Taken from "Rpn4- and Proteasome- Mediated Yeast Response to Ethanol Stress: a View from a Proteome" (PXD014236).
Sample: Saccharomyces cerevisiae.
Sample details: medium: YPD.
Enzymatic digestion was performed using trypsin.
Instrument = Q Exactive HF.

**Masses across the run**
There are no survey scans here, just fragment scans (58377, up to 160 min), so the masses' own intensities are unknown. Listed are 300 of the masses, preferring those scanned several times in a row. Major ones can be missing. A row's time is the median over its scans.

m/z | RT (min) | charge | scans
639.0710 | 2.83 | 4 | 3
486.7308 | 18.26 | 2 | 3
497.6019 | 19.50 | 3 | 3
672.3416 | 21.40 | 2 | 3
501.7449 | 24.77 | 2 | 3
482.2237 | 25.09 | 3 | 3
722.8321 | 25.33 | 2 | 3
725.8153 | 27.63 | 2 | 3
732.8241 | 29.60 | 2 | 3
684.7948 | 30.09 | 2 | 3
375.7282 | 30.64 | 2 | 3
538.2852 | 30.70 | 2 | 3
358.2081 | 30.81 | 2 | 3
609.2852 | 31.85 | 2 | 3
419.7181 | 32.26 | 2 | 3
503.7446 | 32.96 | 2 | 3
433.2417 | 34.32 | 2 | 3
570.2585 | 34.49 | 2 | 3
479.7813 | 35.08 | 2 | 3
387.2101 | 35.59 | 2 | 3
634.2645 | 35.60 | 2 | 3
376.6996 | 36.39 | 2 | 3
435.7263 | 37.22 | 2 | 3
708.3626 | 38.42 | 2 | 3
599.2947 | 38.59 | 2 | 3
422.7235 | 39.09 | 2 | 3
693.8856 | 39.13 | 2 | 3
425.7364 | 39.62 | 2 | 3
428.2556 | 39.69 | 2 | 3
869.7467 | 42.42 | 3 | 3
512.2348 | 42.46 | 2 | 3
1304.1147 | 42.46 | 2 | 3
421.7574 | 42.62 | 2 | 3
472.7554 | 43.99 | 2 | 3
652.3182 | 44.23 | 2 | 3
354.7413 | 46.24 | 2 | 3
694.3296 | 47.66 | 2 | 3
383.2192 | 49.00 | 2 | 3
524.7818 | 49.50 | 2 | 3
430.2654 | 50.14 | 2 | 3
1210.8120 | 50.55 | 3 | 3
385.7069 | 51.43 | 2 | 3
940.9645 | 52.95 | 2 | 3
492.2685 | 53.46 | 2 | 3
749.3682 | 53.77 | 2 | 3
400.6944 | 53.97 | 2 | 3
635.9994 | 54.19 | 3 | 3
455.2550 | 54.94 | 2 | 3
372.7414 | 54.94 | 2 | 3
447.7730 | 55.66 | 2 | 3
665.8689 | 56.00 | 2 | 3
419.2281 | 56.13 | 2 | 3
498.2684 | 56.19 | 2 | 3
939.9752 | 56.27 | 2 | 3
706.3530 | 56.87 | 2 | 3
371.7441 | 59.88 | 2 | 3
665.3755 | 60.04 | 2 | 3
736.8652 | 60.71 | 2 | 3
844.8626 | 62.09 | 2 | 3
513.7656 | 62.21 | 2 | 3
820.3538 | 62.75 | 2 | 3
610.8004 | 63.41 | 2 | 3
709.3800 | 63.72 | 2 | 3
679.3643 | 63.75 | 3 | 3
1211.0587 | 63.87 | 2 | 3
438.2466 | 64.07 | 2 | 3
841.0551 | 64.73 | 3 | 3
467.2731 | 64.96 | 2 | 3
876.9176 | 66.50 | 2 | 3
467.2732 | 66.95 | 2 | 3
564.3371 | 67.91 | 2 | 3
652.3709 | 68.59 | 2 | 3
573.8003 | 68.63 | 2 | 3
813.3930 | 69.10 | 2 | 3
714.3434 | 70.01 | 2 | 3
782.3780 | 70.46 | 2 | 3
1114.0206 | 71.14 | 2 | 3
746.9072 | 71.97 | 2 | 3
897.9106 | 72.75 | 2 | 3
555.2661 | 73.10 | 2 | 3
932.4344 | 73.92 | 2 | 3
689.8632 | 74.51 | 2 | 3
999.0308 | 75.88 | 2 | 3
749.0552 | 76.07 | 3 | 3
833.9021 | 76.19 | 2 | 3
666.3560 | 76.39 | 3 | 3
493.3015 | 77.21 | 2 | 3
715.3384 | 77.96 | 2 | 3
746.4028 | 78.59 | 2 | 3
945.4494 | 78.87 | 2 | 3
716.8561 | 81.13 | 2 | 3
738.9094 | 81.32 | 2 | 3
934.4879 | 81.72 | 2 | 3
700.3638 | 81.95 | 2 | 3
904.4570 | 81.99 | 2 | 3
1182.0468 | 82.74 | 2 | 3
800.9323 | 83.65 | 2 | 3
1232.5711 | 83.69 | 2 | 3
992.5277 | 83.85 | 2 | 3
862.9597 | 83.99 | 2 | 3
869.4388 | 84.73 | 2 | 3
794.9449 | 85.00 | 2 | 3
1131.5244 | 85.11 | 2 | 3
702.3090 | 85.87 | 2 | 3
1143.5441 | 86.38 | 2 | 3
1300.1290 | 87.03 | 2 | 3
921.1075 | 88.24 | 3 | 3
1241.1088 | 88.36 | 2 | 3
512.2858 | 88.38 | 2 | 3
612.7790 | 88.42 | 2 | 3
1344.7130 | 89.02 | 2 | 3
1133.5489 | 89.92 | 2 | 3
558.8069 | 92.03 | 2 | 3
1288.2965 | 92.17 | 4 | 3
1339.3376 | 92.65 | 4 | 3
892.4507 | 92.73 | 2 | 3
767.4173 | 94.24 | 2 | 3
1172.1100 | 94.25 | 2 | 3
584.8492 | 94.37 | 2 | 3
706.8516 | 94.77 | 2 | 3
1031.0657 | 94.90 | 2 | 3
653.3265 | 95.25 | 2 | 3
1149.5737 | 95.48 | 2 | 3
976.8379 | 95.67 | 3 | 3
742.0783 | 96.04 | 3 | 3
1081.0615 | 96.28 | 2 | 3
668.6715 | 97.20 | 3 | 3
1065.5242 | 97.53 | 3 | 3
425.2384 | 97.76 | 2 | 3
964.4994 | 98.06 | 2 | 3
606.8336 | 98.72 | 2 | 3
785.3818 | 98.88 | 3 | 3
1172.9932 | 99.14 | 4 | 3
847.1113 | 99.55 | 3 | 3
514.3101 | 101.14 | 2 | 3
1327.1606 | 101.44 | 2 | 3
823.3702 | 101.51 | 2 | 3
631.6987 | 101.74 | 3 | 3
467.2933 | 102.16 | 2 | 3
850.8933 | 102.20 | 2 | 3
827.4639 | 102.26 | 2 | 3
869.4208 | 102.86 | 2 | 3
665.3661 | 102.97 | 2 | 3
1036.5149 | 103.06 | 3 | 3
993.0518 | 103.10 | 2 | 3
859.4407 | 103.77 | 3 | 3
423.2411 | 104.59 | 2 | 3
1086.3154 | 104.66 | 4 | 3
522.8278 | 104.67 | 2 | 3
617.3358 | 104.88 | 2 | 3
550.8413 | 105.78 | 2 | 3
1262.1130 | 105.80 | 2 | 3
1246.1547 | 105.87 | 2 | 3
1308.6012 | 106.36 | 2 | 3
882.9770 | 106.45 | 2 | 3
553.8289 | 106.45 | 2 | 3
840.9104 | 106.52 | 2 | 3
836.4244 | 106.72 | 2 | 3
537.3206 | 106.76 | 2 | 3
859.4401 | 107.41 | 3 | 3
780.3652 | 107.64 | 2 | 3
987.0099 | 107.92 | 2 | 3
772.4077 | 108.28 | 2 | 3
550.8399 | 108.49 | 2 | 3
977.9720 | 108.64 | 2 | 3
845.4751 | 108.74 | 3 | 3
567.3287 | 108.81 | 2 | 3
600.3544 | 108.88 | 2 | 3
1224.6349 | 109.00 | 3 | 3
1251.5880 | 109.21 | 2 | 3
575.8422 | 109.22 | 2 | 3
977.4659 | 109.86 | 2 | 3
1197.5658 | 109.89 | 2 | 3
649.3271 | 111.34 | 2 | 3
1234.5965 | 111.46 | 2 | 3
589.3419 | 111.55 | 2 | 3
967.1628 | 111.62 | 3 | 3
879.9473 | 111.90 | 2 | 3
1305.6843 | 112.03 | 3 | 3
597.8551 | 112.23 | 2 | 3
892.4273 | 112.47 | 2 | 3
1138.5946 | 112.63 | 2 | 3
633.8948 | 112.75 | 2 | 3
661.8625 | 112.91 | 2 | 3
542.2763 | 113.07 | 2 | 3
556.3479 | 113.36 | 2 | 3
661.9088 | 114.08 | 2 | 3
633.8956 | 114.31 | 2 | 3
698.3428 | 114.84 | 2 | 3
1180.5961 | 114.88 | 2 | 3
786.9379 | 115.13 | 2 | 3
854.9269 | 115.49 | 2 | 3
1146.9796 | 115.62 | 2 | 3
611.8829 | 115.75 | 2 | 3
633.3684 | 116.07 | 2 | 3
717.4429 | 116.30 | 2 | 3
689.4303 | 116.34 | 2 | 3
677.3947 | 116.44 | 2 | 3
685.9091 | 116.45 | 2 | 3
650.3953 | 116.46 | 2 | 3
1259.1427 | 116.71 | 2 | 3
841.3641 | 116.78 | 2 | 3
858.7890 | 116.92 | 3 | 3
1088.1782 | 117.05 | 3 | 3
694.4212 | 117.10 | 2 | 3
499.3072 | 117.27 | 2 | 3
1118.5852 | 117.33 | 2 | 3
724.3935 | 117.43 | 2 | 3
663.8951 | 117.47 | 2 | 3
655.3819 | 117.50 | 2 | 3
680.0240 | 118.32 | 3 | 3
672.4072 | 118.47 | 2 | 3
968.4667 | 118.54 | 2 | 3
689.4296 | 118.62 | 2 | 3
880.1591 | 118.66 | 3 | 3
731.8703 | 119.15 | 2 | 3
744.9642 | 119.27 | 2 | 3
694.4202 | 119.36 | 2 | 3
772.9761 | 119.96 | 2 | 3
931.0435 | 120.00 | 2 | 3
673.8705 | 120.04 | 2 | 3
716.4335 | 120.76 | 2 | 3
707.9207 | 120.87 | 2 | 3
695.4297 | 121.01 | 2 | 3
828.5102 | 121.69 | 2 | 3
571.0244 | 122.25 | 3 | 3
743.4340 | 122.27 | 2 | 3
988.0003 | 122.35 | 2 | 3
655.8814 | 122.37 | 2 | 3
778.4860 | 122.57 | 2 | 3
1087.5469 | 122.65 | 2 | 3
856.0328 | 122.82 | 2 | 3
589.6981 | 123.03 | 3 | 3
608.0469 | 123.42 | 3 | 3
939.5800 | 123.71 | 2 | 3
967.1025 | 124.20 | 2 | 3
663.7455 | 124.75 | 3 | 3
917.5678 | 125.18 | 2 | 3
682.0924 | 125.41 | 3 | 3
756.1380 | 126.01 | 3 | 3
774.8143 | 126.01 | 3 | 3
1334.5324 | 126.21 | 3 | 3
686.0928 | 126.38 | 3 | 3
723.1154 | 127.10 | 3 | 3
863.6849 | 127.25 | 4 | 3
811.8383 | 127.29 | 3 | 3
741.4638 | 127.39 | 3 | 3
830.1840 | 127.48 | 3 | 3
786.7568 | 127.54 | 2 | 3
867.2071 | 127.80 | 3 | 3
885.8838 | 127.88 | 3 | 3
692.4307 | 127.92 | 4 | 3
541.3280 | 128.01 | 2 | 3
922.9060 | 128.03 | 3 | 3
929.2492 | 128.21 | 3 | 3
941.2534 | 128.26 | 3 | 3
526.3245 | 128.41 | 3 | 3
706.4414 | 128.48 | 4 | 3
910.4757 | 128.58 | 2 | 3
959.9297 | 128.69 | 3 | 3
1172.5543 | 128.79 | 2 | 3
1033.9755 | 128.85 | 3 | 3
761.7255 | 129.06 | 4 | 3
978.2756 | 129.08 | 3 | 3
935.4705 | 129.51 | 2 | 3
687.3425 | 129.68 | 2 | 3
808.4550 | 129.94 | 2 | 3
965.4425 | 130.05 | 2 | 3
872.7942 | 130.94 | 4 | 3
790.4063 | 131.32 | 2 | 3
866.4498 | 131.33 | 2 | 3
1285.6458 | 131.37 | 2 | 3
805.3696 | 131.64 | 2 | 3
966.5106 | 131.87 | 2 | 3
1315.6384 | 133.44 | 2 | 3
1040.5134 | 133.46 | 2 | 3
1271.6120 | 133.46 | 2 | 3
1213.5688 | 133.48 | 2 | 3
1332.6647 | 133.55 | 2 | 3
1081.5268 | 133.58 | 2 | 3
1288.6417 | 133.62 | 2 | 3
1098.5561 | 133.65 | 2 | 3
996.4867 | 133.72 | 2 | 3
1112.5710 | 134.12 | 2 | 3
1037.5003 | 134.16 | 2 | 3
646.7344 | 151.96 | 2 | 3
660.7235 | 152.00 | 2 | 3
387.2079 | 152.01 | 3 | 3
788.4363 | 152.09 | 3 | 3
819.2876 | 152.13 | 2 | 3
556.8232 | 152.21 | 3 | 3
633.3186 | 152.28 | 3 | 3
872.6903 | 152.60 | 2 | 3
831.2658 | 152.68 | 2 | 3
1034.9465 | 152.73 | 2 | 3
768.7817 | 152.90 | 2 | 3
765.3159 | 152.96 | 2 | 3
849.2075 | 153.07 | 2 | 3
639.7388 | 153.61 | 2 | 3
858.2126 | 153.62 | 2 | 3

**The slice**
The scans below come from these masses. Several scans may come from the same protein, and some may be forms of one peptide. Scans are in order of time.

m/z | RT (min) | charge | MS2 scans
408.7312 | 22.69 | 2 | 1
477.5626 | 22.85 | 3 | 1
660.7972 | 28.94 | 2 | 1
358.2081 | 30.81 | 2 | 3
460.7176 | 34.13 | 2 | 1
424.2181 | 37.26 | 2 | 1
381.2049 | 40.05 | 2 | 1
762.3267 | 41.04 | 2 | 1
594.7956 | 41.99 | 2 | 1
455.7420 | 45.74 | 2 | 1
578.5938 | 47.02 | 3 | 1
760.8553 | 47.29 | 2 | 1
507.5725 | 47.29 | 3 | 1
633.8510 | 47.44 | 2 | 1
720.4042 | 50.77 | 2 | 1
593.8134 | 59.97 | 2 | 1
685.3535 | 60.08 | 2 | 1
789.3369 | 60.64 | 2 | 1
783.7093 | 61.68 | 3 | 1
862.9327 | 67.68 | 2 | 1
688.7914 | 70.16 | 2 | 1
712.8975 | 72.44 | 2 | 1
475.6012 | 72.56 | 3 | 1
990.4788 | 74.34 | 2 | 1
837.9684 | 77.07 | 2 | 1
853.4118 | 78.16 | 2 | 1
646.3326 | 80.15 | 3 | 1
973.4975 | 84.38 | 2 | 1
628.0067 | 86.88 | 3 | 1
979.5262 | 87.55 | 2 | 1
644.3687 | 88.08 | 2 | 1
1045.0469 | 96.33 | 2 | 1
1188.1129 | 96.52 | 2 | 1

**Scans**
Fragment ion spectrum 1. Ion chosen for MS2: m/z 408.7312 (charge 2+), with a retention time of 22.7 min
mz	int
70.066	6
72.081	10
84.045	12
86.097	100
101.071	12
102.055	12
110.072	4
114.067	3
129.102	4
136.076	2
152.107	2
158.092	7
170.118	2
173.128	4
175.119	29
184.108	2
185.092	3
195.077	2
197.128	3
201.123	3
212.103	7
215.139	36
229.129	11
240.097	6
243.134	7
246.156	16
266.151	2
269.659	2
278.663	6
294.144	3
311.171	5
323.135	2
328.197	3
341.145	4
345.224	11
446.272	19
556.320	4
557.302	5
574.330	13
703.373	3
Possible identities:
  LEQTVAR [99%]
Marked peaks:
- Imm-L/I, 86.10
- a2, 215.14
- y1, 175.12
- y4, 446.27
- y2, 246.16
- y5, 574.33
- Imm-E, 102.06
- Imm-Q, 101.07
- Imm-E-H2O, 84.05
- y2-NH3, 229.13
- y3, 345.22
- Imm-V, 72.08
- y1-NH3, 158.09
- b2, 243.13
- y5-H2O^2, 278.66
- y5-NH3, 557.30
- y5-H2O, 556.32
- internal-TV-CO, 173.13
- y3-NH3, 328.20
- y6, 703.37
- internal-TV, 201.12

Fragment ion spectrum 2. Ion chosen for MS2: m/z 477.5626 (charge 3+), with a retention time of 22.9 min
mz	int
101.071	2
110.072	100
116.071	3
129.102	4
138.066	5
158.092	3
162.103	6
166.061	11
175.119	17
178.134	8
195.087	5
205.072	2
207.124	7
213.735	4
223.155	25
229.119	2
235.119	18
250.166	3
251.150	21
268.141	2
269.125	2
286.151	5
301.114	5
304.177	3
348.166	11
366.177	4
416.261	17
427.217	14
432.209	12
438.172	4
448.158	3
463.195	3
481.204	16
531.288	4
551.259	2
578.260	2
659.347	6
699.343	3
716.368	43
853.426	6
Possible identities:
  HLDDPHGQDIQR [99%]
Marked peaks:
- Imm-H, 110.07
- y6, 716.37
- a2, 223.16
- b2, 251.15
- internal-PH, 235.12
- y3, 416.26
- y1, 175.12
- b4, 481.20
- y7^2, 427.22
- b3-H2O, 348.17
- internal-PH-CO, 207.12
- y7, 853.43
- y5, 659.35
- internal-GQD, 301.11
- internal-HG, 195.09
- y2-NH3, 286.15
- b3, 366.18
- internal-HGQD, 438.17
- y4, 531.29
- y6-NH3, 699.34
- b4-H2O, 463.20
- y1-NH3, 158.09
- internal-LD, 229.12
- b5, 578.26
- Imm-Q, 101.07

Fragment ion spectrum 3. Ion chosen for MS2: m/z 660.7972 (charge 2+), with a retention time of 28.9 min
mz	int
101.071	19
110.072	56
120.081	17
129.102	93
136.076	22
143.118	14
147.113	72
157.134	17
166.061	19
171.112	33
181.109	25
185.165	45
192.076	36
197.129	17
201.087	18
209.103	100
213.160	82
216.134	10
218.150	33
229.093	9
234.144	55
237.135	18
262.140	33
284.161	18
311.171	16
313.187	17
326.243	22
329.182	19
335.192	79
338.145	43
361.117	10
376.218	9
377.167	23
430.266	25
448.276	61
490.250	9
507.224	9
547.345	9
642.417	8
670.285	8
Possible identities:
  AHELAEYC(+57.02)EAK [99%]
Marked peaks:
- b2, 209.10
- y1-H2O, 129.10
- y1, 147.11
- Imm-H, 110.07
- b3, 338.15
- y2, 218.15
- a2, 181.11
- Imm-Y, 136.08
- y3-H2O, 329.18
- internal-C(+57.02)EA, 361.12
- y4, 507.22
- y5, 670.29

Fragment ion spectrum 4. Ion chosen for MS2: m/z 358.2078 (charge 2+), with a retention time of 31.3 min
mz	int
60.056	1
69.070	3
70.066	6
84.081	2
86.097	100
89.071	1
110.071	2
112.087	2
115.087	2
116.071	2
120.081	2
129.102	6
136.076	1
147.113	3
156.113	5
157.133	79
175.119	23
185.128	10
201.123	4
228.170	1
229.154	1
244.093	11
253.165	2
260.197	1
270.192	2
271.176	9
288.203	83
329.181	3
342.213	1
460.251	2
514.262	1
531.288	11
Possible identities:
  AIAGDLR [90%]
Marked peaks:
- Imm-L/I, 86.10
- y2, 288.20
- a2, 157.13
- y1, 175.12
- y5, 531.29
- internal-AGD, 244.09
- b2, 185.13
- y2-NH3, 271.18
- y4, 460.25
- Imm-R-NH3, 112.09
- y2-H2O, 270.19
- y5-NH3, 514.26
- a3, 228.17

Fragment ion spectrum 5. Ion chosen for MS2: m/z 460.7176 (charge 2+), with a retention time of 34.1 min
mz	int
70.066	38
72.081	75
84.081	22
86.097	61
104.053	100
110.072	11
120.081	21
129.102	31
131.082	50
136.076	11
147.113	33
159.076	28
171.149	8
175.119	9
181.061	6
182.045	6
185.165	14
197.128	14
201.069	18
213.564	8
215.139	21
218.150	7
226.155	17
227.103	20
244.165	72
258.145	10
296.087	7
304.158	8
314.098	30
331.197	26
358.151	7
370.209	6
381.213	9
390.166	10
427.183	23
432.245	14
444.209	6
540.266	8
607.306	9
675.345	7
Possible identities:
  MNGWTSPK [99%]
Marked peaks:
- Imm-M, 104.05
- y2, 244.17
- Imm-P, 70.07
- y1, 147.11
- y1-H2O, 129.10
- y3, 331.20
- Imm-K-NH3, 84.08
- y2-H2O, 226.16
- y4, 432.25
- y6, 675.35
- internal-NGW, 358.15

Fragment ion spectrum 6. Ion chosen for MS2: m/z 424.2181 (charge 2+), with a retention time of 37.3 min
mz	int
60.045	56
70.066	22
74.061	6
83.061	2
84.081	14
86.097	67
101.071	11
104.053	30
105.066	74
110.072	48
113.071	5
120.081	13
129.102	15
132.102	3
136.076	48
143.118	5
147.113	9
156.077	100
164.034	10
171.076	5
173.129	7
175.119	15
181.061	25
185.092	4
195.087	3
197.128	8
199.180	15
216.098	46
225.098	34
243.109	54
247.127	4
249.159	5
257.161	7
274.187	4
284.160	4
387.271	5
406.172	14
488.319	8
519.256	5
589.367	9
Possible identities:
  SQLLYSH [98%]
Marked peaks:
- y1, 156.08
- Imm-L/I, 86.10
- a1, 60.05
- y2, 243.11
- Imm-H, 110.07
- Imm-Y, 136.08
- b2, 216.10
- y2-H2O, 225.10
- y3, 406.17
- Imm-Q, 101.07
- y4, 519.26

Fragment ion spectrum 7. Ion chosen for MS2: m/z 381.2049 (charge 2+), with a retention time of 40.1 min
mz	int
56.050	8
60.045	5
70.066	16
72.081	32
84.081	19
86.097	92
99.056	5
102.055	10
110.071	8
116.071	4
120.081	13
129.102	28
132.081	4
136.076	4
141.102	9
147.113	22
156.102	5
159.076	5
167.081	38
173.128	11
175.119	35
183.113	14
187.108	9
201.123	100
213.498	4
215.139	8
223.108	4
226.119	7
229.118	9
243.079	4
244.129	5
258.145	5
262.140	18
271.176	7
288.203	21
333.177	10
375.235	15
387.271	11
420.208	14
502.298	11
Possible identities:
  DLLSADK [98%]
Marked peaks:
- a2, 201.12
- Imm-L/I, 86.10
- y1-H2O, 129.10
- y1, 147.11
- Imm-K-NH3, 84.08
- y2, 262.14
- y4, 420.21
- y3, 333.18
- b2, 229.12
- internal-SA, 159.08
- y5-H2O^2, 258.15
- Imm-S, 60.05
- y2-H2O, 244.13

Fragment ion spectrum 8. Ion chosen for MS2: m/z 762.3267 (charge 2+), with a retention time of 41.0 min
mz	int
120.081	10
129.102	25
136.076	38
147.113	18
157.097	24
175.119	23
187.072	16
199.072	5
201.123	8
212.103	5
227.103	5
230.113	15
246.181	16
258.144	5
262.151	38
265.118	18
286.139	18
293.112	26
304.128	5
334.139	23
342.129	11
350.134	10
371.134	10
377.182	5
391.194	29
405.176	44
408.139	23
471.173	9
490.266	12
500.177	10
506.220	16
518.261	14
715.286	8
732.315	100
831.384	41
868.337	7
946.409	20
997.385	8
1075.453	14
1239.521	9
Possible identities:
  VGEYEDVPEDESR [99%]
Marked peaks:
- y6, 732.32
- y7, 831.38
- y2, 262.15
- Imm-Y, 136.08
- y3, 391.19
- internal-EY, 293.11
- a2, 129.10
- b2, 157.10
- y1, 175.12
- internal-YED, 408.14
- y8, 946.41
- b3, 286.14
- internal-EY-CO, 265.12
- y4, 506.22
- internal-GE, 187.07
- y9, 1075.45
- internal-PED, 342.13
- internal-GEY, 350.13
- internal-PEDE, 471.17
- y6-NH3, 715.29
- internal-PE, 227.10
- a3, 258.14

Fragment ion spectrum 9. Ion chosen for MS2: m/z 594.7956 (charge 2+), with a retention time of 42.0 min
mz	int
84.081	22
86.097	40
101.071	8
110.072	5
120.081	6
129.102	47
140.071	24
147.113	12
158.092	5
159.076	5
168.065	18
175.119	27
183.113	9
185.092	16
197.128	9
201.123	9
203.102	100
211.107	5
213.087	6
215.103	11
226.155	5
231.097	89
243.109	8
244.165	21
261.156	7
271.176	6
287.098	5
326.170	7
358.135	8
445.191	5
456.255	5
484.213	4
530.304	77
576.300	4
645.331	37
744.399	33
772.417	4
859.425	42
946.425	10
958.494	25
Possible identities:
  TEVDVDGNAIR [99%]
Marked peaks:
- a2, 203.10
- b2, 231.10
- y5, 530.30
- y8, 859.43
- Imm-L/I, 86.10
- y6, 645.33
- y7, 744.40
- y1, 175.12
- y9, 958.49
- internal-VD, 215.10
- internal-DGNA, 358.14
- internal-GNA, 243.11
- b2-H2O, 213.09
- y2-NH3, 271.18
- y1-NH3, 158.09
- internal-DGN, 287.10
- y4-NH3, 456.26
- b4, 445.19

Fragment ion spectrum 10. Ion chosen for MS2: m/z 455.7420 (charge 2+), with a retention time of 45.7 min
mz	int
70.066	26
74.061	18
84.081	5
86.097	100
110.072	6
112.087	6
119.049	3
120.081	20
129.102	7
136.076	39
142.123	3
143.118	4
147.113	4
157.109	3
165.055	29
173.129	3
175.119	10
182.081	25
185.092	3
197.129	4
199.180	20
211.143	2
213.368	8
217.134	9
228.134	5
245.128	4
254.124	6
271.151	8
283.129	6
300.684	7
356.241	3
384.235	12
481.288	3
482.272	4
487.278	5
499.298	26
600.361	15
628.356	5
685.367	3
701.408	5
Possible identities:
  LNRPFTY [95%]
Marked peaks:
- Imm-L/I, 86.10
- Imm-Y, 136.08
- Imm-P, 70.07
- y1, 182.08
- Imm-F, 120.08
- Imm-T, 74.06
- a5, 600.36
- b3, 384.24
- internal-PF-CO, 217.13
- internal-NR, 271.15
- y2, 283.13
- Imm-R-NH3, 112.09
- b2, 228.13
- b5, 628.36
- internal-PF, 245.13
- b4, 481.29
- a3, 356.24

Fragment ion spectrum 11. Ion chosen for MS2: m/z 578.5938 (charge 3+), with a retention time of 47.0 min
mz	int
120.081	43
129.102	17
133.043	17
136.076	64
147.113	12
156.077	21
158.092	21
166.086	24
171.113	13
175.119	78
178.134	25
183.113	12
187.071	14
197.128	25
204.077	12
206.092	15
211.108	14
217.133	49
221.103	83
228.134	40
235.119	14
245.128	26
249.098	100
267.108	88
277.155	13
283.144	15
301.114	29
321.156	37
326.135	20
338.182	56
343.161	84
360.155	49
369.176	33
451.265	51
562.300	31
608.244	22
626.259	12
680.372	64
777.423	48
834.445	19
Possible identities:
  EHPFDC(+57.02)NGPTQIYR [99%]
Marked peaks:
- b2-H2O, 249.10
- b2, 267.11
- y1, 175.12
- y5, 680.37
- Imm-Y, 136.08
- y2, 338.18
- y3, 451.27
- internal-PFD, 360.16
- internal-PF-CO, 217.13
- y6, 777.42
- Imm-F, 120.08
- y2-NH3, 321.16
- y4-NH3, 562.30
- internal-PF, 245.13
- b5-H2O, 608.24
- y1-NH3, 158.09
- y7, 834.45
- Imm-C(cam), 133.04
- internal-HP, 235.12
- internal-IY, 277.16
- b5, 626.26

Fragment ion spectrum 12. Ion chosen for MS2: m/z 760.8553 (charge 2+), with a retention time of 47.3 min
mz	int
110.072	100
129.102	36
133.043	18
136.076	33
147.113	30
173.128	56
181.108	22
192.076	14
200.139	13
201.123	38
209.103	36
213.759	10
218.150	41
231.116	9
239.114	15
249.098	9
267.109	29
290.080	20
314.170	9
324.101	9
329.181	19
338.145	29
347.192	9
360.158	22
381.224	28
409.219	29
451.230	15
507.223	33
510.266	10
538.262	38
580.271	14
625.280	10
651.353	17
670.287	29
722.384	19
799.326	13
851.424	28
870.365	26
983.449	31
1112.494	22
Relative to scan 3, the neutral mass is about 200.12 Da heavier. Shared peaks include that scan's y1, y2, y4 and y5. Shifted by that mass: scan 3's b2 to 409.22 (b4 here), b3 to 538.26 (b5 here).
Possible identities:
  SLAHELAEYC(+57.02)EAK [99%]
Marked peaks:
- Imm-H, 110.07
- a2, 173.13
- y2, 218.15
- b5, 538.26
- b2, 201.12
- internal-AH, 209.10
- y1-H2O, 129.10
- Imm-Y, 136.08
- y4, 507.22
- y8, 983.45
- y1, 147.11
- b4, 409.22
- internal-HE, 267.11
- y5, 670.29
- internal-AHE, 338.15
- b8, 851.42
- a4, 381.22
- y7, 870.37
- y9, 1112.49
- internal-AH-CO, 181.11
- internal-C(+57.02)E, 290.08
- b7, 722.38
- y3-H2O, 329.18
- Imm-C(cam), 133.04
- internal-LAHE, 451.23
- internal-HE-CO, 239.11
- y2-H2O, 200.14
- y6, 799.33
- a5, 510.27
- y10^2, 625.28
- y3, 347.19
- internal-HE-H2O, 249.10
- internal-YC(+57.02), 324.10
- internal-ELA, 314.17

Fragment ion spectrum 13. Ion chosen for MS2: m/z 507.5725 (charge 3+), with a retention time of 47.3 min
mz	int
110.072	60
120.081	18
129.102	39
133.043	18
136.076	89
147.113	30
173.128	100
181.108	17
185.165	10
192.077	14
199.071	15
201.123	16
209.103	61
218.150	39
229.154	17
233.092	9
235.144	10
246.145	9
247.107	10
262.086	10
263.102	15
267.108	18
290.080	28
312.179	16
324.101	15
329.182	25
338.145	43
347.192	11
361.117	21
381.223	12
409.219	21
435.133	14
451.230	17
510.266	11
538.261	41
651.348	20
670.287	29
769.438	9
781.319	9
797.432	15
The same neutral mass as scan 12, at another charge and at about the same time. The peaks in common include scan 12's b2, b4, b5, y1, y2, y3 and y5.
Possible identities:
  SLAHELAEYC(+57.02)EAK [99%]
Marked peaks:
- a2, 173.13
- Imm-Y, 136.08
- internal-AH, 209.10
- Imm-H, 110.07
- internal-AHE, 338.15
- b5, 538.26
- y1-H2O, 129.10
- y2, 218.15
- y1, 147.11
- y5, 670.29
- internal-C(+57.02)E, 290.08
- y3-H2O, 329.18
- b4, 409.22
- internal-C(+57.02)EA, 361.12
- b6, 651.35
- Imm-C(cam), 133.04
- internal-HE, 267.11
- internal-AH-CO, 181.11
- internal-LAHE, 451.23
- b2, 201.12
- internal-YC(+57.02), 324.10
- a4, 381.22
- a5, 510.27
- y3, 347.19
- internal-C(+57.02)E-CO, 262.09
- y6-H2O, 781.32

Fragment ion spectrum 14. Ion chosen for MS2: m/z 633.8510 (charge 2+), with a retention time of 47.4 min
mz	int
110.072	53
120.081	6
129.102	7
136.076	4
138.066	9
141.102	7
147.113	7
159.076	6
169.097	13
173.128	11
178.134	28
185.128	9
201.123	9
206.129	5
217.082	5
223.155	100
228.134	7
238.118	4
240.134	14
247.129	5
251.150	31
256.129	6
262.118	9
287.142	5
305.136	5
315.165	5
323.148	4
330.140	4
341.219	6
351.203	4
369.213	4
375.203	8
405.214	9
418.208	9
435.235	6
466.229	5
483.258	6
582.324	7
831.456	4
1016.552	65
Possible identities:
  HIPASINVPYR [35%]
Marked peaks:
- a2, 223.16
- y9, 1016.55
- Imm-H, 110.07
- b2, 251.15
- internal-PA, 169.10
- internal-SI-CO, 173.13
- internal-SI, 201.12
- y3-NH3, 418.21
- internal-IN, 228.13
- internal-PASINV, 582.32
- internal-PA-CO, 141.10
- internal-PASIN, 483.26
- y3, 435.24
- internal-PAS, 256.13
- internal-AS, 159.08
- internal-SIN, 315.17
- Imm-Y, 136.08
- internal-IPAS, 369.21
- internal-PAS-H2O, 238.12

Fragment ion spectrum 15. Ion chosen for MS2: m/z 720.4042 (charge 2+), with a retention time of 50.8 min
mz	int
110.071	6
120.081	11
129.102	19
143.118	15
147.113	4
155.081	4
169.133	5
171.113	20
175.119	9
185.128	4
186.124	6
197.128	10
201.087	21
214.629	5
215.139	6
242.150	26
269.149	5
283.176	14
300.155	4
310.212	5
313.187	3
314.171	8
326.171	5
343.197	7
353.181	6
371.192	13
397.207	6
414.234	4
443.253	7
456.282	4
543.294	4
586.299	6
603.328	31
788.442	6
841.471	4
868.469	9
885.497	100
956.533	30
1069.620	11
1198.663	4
Possible identities:
  GLAELAPGKPVTMR [99%]
Marked peaks:
- y8, 885.50
- y5, 603.33
- y9, 956.53
- b3, 242.15
- internal-AE, 201.09
- b2, 171.11
- a2, 143.12
- internal-PGK, 283.18
- b4, 371.19
- y10, 1069.62
- internal-PV, 197.13
- y1, 175.12
- y8-NH3, 868.47
- internal-LAE, 314.17
- y8^2, 443.25
- a4, 343.20
- y5-NH3, 586.30
- b4-H2O, 353.18
- y7, 788.44
- internal-GK, 186.12
- internal-PV-CO, 169.13
- internal-LA, 185.13
- y11, 1198.66
- internal-PG, 155.08

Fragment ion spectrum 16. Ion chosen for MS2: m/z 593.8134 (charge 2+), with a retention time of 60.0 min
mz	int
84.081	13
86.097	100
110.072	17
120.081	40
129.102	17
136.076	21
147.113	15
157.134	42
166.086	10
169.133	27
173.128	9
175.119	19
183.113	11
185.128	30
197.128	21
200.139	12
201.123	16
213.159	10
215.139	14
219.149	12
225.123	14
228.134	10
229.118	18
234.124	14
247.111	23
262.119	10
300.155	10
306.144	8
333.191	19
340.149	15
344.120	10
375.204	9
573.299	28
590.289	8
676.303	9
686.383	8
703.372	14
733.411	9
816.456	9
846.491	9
Possible identities:
  ALVNINNDWK [70%]
Marked peaks:
- Imm-L/I, 86.10
- a2, 157.13
- b2, 185.13
- y2, 333.19
- y1-H2O, 129.10
- y1, 147.11
- Imm-K-NH3, 84.08
- internal-NND, 344.12
- y5, 676.30

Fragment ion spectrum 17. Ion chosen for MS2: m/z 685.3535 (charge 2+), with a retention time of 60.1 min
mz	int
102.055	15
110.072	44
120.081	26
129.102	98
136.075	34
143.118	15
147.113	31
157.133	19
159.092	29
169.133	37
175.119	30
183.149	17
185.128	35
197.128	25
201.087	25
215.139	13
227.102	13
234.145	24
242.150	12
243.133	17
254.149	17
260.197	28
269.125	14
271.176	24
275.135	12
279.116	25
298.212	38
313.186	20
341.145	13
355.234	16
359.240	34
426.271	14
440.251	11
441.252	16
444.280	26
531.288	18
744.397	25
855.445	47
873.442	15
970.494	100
Possible identities:
  AGGLTPENVGDALR [85%]
Marked peaks:
- y9, 970.49
- y3, 359.24
- y1, 175.12
- y7, 744.40
- y2-NH3, 271.18
- y5, 531.29
- y8, 873.44
- Imm-E, 102.06
- internal-PEN, 341.15

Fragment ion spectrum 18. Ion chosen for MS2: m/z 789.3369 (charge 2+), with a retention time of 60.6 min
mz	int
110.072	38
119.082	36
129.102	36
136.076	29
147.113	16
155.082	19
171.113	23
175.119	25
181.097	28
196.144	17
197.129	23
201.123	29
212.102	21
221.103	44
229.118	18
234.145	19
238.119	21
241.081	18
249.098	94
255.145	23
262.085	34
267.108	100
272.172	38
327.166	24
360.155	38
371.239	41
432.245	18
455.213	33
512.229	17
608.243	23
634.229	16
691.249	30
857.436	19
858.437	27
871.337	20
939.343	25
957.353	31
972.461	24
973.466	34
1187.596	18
Possible identities:
  EHPFDC(+57.02)NGPTQIY [60%]
Marked peaks:
- b2, 267.11
- b2-H2O, 249.10
- Imm-H, 110.07
- internal-PFD, 360.16
- b8, 957.35
- internal-PFDC(+57.02)NG, 691.25
- Imm-Y, 136.08
- b8-H2O, 939.34
- internal-PTQ, 327.17
- b5-H2O, 608.24
- internal-PFDC(+57.02)N, 634.23

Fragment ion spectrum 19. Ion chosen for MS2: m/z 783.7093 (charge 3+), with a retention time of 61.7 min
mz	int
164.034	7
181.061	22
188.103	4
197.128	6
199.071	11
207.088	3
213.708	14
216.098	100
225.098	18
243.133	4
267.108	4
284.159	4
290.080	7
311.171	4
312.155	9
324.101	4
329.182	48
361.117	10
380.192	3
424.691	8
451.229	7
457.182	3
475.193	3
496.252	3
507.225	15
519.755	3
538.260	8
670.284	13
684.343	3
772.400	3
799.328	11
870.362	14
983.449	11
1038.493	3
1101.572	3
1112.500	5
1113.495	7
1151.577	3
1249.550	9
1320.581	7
Relative to scan 12, the neutral mass is about 828.41 Da heavier. The peaks in common include scan 12's y4, y5, y6, y7, y8 and y9.
Possible identities:
  SQLLYSHSLAHELAEYC(+57.02)EAK [99%]
Marked peaks:
- b2, 216.10
- b3, 329.18
- internal-SH, 225.10
- y4, 507.23
- y7, 870.36
- y5, 670.28
- y6, 799.33
- y8, 983.45
- b2-NH3, 199.07
- internal-C(+57.02)EA, 361.12
- b3-NH3, 312.16
- y10, 1249.55
- internal-C(+57.02)E, 290.08
- internal-LAHE, 451.23
- y11, 1320.58
- y9 13C, 1113.50
- y9, 1112.50
- b3-H2O, 311.17
- internal-HE, 267.11
- internal-YC(+57.02), 324.10
- a2, 188.10
- internal-EL, 243.13
- internal-YSHS, 475.19
- internal-HEL, 380.19
- internal-SH-H2O, 207.09

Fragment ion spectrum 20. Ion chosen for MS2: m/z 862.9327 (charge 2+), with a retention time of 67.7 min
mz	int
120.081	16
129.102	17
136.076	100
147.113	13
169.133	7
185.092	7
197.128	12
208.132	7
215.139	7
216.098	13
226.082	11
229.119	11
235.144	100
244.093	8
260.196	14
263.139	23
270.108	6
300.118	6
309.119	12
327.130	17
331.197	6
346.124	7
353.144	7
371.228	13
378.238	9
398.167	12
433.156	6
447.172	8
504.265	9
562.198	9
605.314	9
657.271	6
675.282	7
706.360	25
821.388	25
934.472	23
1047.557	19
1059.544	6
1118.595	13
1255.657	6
Possible identities:
  YVENTALLDTTDEIK [99%]
Marked peaks:
- a2, 235.14
- Imm-Y, 136.08
- y6, 706.36
- y7, 821.39
- y8, 934.47
- b2, 263.14
- y9, 1047.56
- y1-H2O, 129.10
- y2, 260.20
- internal-NT, 216.10
- y3-H2O, 371.23
- y1, 147.11
- y10, 1118.60
- internal-EN-H2O, 226.08
- internal-VE, 229.12
- y5, 605.31
- y4, 504.27
- internal-TTDE, 447.17
- internal-EN, 244.09
- internal-TDE, 346.12
- internal-DTTD, 433.16

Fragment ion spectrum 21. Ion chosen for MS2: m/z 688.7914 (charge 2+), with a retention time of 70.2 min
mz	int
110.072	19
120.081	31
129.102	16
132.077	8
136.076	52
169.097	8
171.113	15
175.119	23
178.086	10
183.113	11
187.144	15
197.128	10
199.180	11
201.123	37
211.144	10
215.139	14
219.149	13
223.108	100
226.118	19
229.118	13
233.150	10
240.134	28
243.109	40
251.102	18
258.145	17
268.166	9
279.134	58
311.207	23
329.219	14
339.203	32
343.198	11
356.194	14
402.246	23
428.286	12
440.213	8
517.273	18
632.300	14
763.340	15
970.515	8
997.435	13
Possible identities:
  SYESFMDDLNR [99%]
Marked peaks:
- a2, 223.11
- Imm-Y, 136.08
- Imm-F, 120.08
- y3, 402.25
- y1, 175.12
- b2, 251.10
- y4, 517.27
- y6, 763.34
- y5, 632.30
- y8, 997.44

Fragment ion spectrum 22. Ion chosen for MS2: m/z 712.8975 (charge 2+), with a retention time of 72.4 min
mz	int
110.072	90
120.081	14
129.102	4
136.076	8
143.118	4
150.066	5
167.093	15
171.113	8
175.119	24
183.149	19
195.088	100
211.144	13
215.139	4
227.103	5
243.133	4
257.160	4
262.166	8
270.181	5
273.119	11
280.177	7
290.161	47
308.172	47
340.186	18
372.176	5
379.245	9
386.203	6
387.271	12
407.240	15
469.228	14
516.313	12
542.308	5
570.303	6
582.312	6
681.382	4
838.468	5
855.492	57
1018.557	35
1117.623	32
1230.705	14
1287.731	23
Possible identities:
  HGIVYPLEELVR [99%]
Marked peaks:
- b2, 195.09
- Imm-H, 110.07
- y7, 855.49
- b3, 308.17
- b3-H2O, 290.16
- y8, 1018.56
- y9, 1117.62
- y1, 175.12
- y11, 1287.73
- internal-PL-CO, 183.15
- internal-PLE, 340.19
- b4, 407.24
- a2, 167.09
- internal-PLEE, 469.23
- y10, 1230.71
- internal-PL, 211.14
- y3, 387.27
- y4, 516.31
- a4, 379.25
- Imm-Y, 136.08
- internal-GI, 171.11
- a3, 280.18
- internal-PLEEL, 582.31
- b5, 570.30
- y7-NH3, 838.47
- a5, 542.31
- internal-GIV, 270.18
- internal-LEE, 372.18
- internal-PLEELV, 681.38
- internal-LE, 243.13
- internal-LE-CO, 215.14
- y2-NH3, 257.16
- internal-GI-CO, 143.12

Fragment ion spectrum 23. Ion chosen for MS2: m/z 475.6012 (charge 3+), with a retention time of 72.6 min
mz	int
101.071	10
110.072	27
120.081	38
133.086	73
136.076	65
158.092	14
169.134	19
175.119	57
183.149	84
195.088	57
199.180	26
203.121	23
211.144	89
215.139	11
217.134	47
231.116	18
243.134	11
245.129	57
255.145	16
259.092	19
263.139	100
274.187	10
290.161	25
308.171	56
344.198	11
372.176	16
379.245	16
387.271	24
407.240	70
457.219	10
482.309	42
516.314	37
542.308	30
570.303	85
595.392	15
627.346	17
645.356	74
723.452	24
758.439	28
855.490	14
The same neutral mass as scan 22, in a different charge state and at about the same time. Recurring here: scan 22's b2, b3, b4, b5, y1, y3, y4 and y7.
Possible identities:
  HGIVYPLEELVR [99%]
Marked peaks:
- internal-VY, 263.14
- internal-PL, 211.14
- b5, 570.30
- internal-PL-CO, 183.15
- y5, 645.36
- b4, 407.24
- Imm-Y, 136.08
- y1, 175.12
- b2, 195.09
- b3, 308.17
- y4, 516.31
- a5, 542.31
- y6, 758.44
- Imm-H, 110.07
- b3-H2O, 290.16
- y3, 387.27
- internal-EE, 259.09
- y5-H2O, 627.35
- a4, 379.25
- internal-LEE, 372.18
- y7, 855.49
- y1-NH3, 158.09
- internal-LE-CO, 215.14
- internal-LE, 243.13
- y2, 274.19

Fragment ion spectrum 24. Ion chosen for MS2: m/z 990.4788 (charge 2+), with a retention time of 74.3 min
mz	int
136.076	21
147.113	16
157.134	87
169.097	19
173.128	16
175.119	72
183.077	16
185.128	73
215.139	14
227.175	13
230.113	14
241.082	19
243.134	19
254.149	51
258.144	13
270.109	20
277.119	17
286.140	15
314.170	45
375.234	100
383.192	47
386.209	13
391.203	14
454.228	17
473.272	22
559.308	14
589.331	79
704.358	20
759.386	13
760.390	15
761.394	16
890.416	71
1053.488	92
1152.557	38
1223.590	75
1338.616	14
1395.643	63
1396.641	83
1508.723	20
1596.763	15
Possible identities:
  ALEASIGDAVYGEDVDTVR [99%]
Marked peaks:
- y3, 375.23
- y9, 1053.49
- a2, 157.13
- y13 13C, 1396.64
- y5, 589.33
- y11, 1223.59
- b2, 185.13
- y1, 175.12
- y8, 890.42
- y13, 1395.64
- b3, 314.17
- y10, 1152.56
- Imm-Y, 136.08
- y14, 1508.72
- y6, 704.36
- internal-LE, 243.13
- b5-H2O, 454.23
- internal-IGD, 286.14
- y12, 1338.62
- internal-LE-CO, 215.14
- internal-SIG, 258.14

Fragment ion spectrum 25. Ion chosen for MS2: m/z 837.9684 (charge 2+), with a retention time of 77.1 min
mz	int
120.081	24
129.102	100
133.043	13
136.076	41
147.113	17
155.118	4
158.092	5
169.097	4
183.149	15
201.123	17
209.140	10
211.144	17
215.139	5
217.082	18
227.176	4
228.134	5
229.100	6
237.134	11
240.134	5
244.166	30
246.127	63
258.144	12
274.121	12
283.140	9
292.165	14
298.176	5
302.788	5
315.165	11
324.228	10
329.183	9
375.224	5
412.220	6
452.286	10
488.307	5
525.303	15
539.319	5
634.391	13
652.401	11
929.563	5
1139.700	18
Possible identities: none found

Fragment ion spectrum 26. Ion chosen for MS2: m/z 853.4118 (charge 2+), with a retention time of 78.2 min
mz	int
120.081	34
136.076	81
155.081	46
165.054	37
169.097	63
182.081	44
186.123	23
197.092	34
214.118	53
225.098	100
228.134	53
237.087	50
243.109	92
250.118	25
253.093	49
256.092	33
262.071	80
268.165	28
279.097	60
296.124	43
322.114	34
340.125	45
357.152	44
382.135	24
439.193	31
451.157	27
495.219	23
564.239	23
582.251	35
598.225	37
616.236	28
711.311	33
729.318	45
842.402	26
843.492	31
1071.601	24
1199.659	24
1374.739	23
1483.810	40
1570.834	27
Possible identities:
  VNQNLLEDHSFINY [60%]
Marked peaks:
- Imm-Y, 136.08
- y2-NH3, 279.10
- b2, 214.12
- internal-DHS, 340.13
- y1, 182.08
- internal-NQN, 357.15
- y2, 296.12
- Imm-F, 120.08
- b2-NH3, 197.09
- internal-DHS-H2O, 322.11
- b4-NH3, 439.19
- internal-EDH, 382.14
- internal-LEDH, 495.22
- a2, 186.12

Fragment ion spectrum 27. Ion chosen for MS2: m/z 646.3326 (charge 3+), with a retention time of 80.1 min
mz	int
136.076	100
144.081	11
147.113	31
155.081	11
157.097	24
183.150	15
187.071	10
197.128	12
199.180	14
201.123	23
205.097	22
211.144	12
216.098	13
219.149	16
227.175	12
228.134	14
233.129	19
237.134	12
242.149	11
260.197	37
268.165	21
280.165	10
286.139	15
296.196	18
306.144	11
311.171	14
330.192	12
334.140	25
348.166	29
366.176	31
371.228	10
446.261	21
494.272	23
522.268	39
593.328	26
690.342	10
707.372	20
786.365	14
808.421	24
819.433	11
Possible identities:
  GVEVHPLSFYTNFGEIK [99%]
Marked peaks:
- Imm-Y, 136.08
- b5, 522.27
- y2, 260.20
- internal-EVH, 366.18
- y1, 147.11
- internal-EVH-H2O, 348.17
- y5, 593.33
- internal-FGE, 334.14
- y7, 808.42
- b2, 157.10
- internal-LS, 201.12
- a5, 494.27
- internal-FG, 205.10
- y4, 446.26
- y6, 707.37
- b3, 286.14
- internal-PL-CO, 183.15
- internal-TN, 216.10
- internal-VH, 237.13
- internal-PL, 211.14
- b8, 819.43
- internal-GE, 187.07
- y3-H2O, 371.23
- y6-NH3, 690.34

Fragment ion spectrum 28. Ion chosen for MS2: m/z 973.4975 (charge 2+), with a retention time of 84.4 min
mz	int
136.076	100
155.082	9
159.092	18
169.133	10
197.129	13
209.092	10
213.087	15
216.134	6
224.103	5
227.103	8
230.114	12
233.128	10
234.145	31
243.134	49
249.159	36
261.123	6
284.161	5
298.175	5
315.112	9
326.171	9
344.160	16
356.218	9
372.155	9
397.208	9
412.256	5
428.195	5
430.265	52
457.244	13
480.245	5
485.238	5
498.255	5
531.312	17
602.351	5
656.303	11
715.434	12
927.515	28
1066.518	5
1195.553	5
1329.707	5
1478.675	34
Possible identities:
  EPYINGPFTPDLATPVSK [90%]
Marked peaks:
- Imm-Y, 136.08
- y4, 430.27
- y2, 234.15
- y9, 927.52
- y5, 531.31
- internal-PD, 213.09
- internal-PV, 197.13
- y7, 715.43
- b6-H2O, 656.30
- internal-PV-CO, 169.13
- b2-H2O, 209.09
- internal-PY-CO, 233.13
- internal-PDLA, 397.21
- internal-GP, 155.08
- b3-H2O, 372.16
- internal-PDL, 326.17
- b2, 227.10
- y2-H2O, 216.13
- internal-PY, 261.12
- internal-TPV, 298.18
- y13, 1329.71
- b4-H2O, 485.24
- internal-PVS, 284.16
- internal-PDLAT, 498.26
- y6, 602.35
- y4-H2O, 412.26

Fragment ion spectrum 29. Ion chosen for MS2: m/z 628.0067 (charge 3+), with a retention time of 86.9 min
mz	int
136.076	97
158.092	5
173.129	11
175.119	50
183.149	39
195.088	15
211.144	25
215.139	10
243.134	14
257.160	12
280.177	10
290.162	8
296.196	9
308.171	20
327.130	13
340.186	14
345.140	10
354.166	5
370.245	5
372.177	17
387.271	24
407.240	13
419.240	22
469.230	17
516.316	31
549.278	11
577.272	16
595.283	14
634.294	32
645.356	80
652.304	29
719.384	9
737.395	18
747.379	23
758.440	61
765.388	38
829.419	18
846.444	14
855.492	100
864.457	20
Against scan 23, this peptide measures about 457.22 Da heavier. The peaks in common include that scan's y1, y3, y4, y5, y6 and y7. Moved by the same mass: that scan's b2 to 652.30 (b6 here), b3 to 765.39 (b7 here), b4 to 864.46 (b8 here).
Possible identities:
  ENTLHGIVYPLEELVR [99%]
Marked peaks:
- y7, 855.49
- Imm-Y, 136.08
- y5, 645.36
- y6, 758.44
- y1, 175.12
- internal-PL-CO, 183.15
- b7, 765.39
- b6-H2O, 634.29
- y4, 516.32
- b6, 652.30
- internal-PL, 211.14
- y3, 387.27
- b7-H2O, 747.38
- y7-H2O^2, 419.24
- internal-LHG, 308.17
- b8, 864.46
- a7, 737.40
- internal-LEE, 372.18
- internal-PLEE, 469.23
- b5-H2O, 577.27
- internal-HG, 195.09
- b8-H2O, 846.44
- internal-PLE, 340.19
- b5, 595.28
- internal-LE, 243.13
- internal-HGIV, 407.24
- b3-H2O, 327.13
- y2-NH3, 257.16
- internal-TL, 215.14
- b3, 345.14
- y3-NH3, 370.25
- y1-NH3, 158.09
- internal-LEE-H2O, 354.17

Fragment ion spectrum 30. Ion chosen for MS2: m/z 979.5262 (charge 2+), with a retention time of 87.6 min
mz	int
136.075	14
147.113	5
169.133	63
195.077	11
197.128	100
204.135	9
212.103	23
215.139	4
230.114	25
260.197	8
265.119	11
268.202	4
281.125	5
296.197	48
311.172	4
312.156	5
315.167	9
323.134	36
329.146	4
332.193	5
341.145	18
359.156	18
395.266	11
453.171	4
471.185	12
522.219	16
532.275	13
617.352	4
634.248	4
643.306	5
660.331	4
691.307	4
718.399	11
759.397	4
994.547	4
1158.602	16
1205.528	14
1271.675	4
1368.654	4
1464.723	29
Possible identities:
  VVPVVPSNGDYLTLEDIK [85%]
  VPVVVPSNGDYLTLEDIK [5%]
These differ by one swap of neighbours.
Marked peaks (first sequence):
- b3, 296.20
- y13, 1464.72
- Imm-Y, 136.08
- internal-PSNGD, 471.19
- b4, 395.27
- y6, 718.40
- y2, 260.20
- y1, 147.11
- y5, 617.35
- y8, 994.55
- a3, 268.20
- internal-PSNGDY, 634.25

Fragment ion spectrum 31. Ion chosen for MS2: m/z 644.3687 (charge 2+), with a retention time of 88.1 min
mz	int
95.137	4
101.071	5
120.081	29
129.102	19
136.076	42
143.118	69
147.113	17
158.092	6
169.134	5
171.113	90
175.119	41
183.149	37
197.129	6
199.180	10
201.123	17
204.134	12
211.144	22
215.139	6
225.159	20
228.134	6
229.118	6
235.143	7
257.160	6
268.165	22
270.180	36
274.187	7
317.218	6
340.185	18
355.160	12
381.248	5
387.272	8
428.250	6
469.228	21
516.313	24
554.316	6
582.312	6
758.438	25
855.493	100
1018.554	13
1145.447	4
Relative to scan 22, the neutral mass is about 137.06 Da lighter. Shared peaks include scan 22's y1, y3, y4, y7 and y8. Shifted by that mass: that scan's b3 to 171.11 (b2 here), b4 to 270.18 (b3 here).
Possible identities:
  GIVYPLEELVR [99%]
Marked peaks:
- y7, 855.49
- b2, 171.11
- a2, 143.12
- Imm-Y, 136.08
- y1, 175.12
- internal-PL-CO, 183.15
- b3, 270.18
- y6, 758.44
- y4, 516.31
- internal-PL, 211.14
- internal-PLEE, 469.23
- internal-PLE, 340.19
- y8, 1018.55
- y3, 387.27
- y2, 274.19
- y2-NH3, 257.16
- y1-NH3, 158.09
- internal-PLEEL, 582.31
- y7^2, 428.25

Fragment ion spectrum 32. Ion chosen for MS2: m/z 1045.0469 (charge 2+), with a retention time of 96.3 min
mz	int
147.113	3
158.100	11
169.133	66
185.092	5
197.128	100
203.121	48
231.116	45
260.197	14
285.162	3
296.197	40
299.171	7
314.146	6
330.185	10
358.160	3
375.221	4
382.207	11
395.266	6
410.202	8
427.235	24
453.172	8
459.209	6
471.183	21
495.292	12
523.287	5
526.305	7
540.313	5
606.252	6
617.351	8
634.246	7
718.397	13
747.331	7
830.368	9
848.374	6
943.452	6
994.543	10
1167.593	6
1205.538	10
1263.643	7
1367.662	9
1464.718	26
Compared with scan 30, the neutral mass is about 131.04 Da heavier. Recurring here: scan 30's y1, y2, y5, y6, y8 and y13. Shifted by that mass: that scan's b3 to 427.24 (b4 here), b4 to 526.31 (b5 here).
Possible identities:
  MVVPVVPSNGDYLTLEDIK [99%]
Marked peaks:
- a2, 203.12
- b2, 231.12
- internal-VVP, 296.20
- y13, 1464.72
- b4, 427.24
- internal-PSNGD, 471.18
- y2, 260.20
- y6, 718.40
- b3, 330.19
- y8, 994.54
- y12, 1367.66
- y5, 617.35
- internal-PSNGDY, 634.25
- b5, 526.31
- internal-VVPV, 395.27
- internal-TLED, 459.21
- y3, 375.22
- internal-LED, 358.16
- y1, 147.11

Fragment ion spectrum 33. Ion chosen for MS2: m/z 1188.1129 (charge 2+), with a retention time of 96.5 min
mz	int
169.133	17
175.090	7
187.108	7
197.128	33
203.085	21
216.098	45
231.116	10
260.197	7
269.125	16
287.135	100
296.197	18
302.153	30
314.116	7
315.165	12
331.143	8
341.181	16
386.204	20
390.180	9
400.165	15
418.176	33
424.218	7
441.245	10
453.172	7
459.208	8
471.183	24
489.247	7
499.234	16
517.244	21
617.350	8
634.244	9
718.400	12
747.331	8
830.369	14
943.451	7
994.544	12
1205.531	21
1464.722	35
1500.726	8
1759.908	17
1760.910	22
Relative to scan 32, this peptide measures about 286.13 Da heavier. Recurring here: scan 32's y2, y5, y6, y8 and y13. Moved by the same mass: scan 32's b2 to 517.24 (b5 here).
Possible identities:
  SQAMVVPVVPSNGDYLTLEDIK [90%]
Marked peaks:
- b3, 287.14
- b2, 216.10
- y13, 1464.72
- internal-VP, 197.13
- b4, 418.18
- internal-AMV, 302.15
- internal-PSNGD, 471.18
- y16 13C, 1760.91
- internal-AM, 203.09
- b5, 517.24
- internal-VVP, 296.20
- internal-VP-CO, 169.13
- y16, 1759.91
- b3-H2O, 269.13
- b5-H2O, 499.23
- b4-H2O, 400.17
- y8, 994.54
- y6, 718.40
- internal-MV, 231.12
- internal-PSNGDY, 634.24
- a4, 390.18
- y5, 617.35
- internal-QAM, 331.14
- internal-TLED, 459.21
- a5, 489.25
- internal-AM-CO, 175.09
- y2, 260.20

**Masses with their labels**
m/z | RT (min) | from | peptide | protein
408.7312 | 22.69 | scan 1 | LEQTVAR | GLY1
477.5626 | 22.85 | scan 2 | HLDDPHGQDIQR | ACO1
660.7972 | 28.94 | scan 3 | AHELAEYC(+57.02)EAK | GLY1
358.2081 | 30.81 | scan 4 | AIAGDLR | ACO1
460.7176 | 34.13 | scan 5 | MNGWTSPK | ACO1
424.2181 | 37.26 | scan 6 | SQLLYSH | GLY1
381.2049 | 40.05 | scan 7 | DLLSADK | ACO1
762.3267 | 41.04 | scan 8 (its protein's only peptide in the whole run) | VGEYEDVPEDESR | OCA1 (rests on one peptide)
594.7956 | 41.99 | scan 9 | TEVDVDGNAIR | GLY1
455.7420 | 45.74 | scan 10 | LNRPFTY | ACO1
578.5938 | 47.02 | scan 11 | EHPFDC(+57.02)NGPTQIYR | GLY1
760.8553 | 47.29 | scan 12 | SLAHELAEYC(+57.02)EAK | GLY1
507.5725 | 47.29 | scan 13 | SLAHELAEYC(+57.02)EAK | GLY1
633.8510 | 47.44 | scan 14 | HIPASINVPYR (only a guess) | RDL1, if the peptide is right
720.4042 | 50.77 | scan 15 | GLAELAPGKPVTMR | ACO1
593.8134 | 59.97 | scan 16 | ALVNINNDWK (uncertain) | GLY1, if the peptide is right
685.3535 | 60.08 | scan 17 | AGGLTPENVGDALR | TRP1
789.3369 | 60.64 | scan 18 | EHPFDC(+57.02)NGPTQIY (uncertain) | GLY1, if the peptide is right
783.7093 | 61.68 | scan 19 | SQLLYSHSLAHELAEYC(+57.02)EAK | GLY1
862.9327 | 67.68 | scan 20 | YVENTALLDTTDEIK | NUP157
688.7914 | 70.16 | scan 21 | SYESFMDDLNR | APN1
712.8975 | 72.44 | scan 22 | HGIVYPLEELVR | GLY1
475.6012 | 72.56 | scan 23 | HGIVYPLEELVR | GLY1
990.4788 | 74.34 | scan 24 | ALEASIGDAVYGEDVDTVR | GLY1
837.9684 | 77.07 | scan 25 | unassigned | -
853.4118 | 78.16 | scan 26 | VNQNLLEDHSFINY (uncertain) | ACO1, if the peptide is right
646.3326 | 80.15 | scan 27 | GVEVHPLSFYTNFGEIK | GSP1 (or a close relative)
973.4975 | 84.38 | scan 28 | EPYINGPFTPDLATPVSK | ACO1
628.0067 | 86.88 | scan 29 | ENTLHGIVYPLEELVR | GLY1
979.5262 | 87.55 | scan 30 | VVPVVPSNGDYLTLEDIK | GLY1
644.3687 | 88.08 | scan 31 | GIVYPLEELVR | GLY1
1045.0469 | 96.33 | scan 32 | MVVPVVPSNGDYLTLEDIK | GLY1
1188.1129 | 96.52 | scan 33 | SQAMVVPVVPSNGDYLTLEDIK | GLY1

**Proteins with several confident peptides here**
- Scans 1, 3, 6, 9, 11, 12, 13, 19, 22, 23, 24, 29, 30, 31, 32 and 33: 14 peptides of Low specificity L-threonine aldolase (GLY1, P37303). These scans cover residues 33-58, 110-131, 152-167, 264-283, 353-366 and 370-380 of its 387 residues. Scans 16 and 18 may belong here too.
- Scans 2, 4, 5, 7, 10, 15 and 28: 7 peptides of Aconitate hydratase, mitochondrial (ACO1, P19414). These scans cover residues 55-61, 69-80, 234-241, 321-327, 343-360, 497-503 and 725-738 of its 778 residues. Scan 26 may belong here too.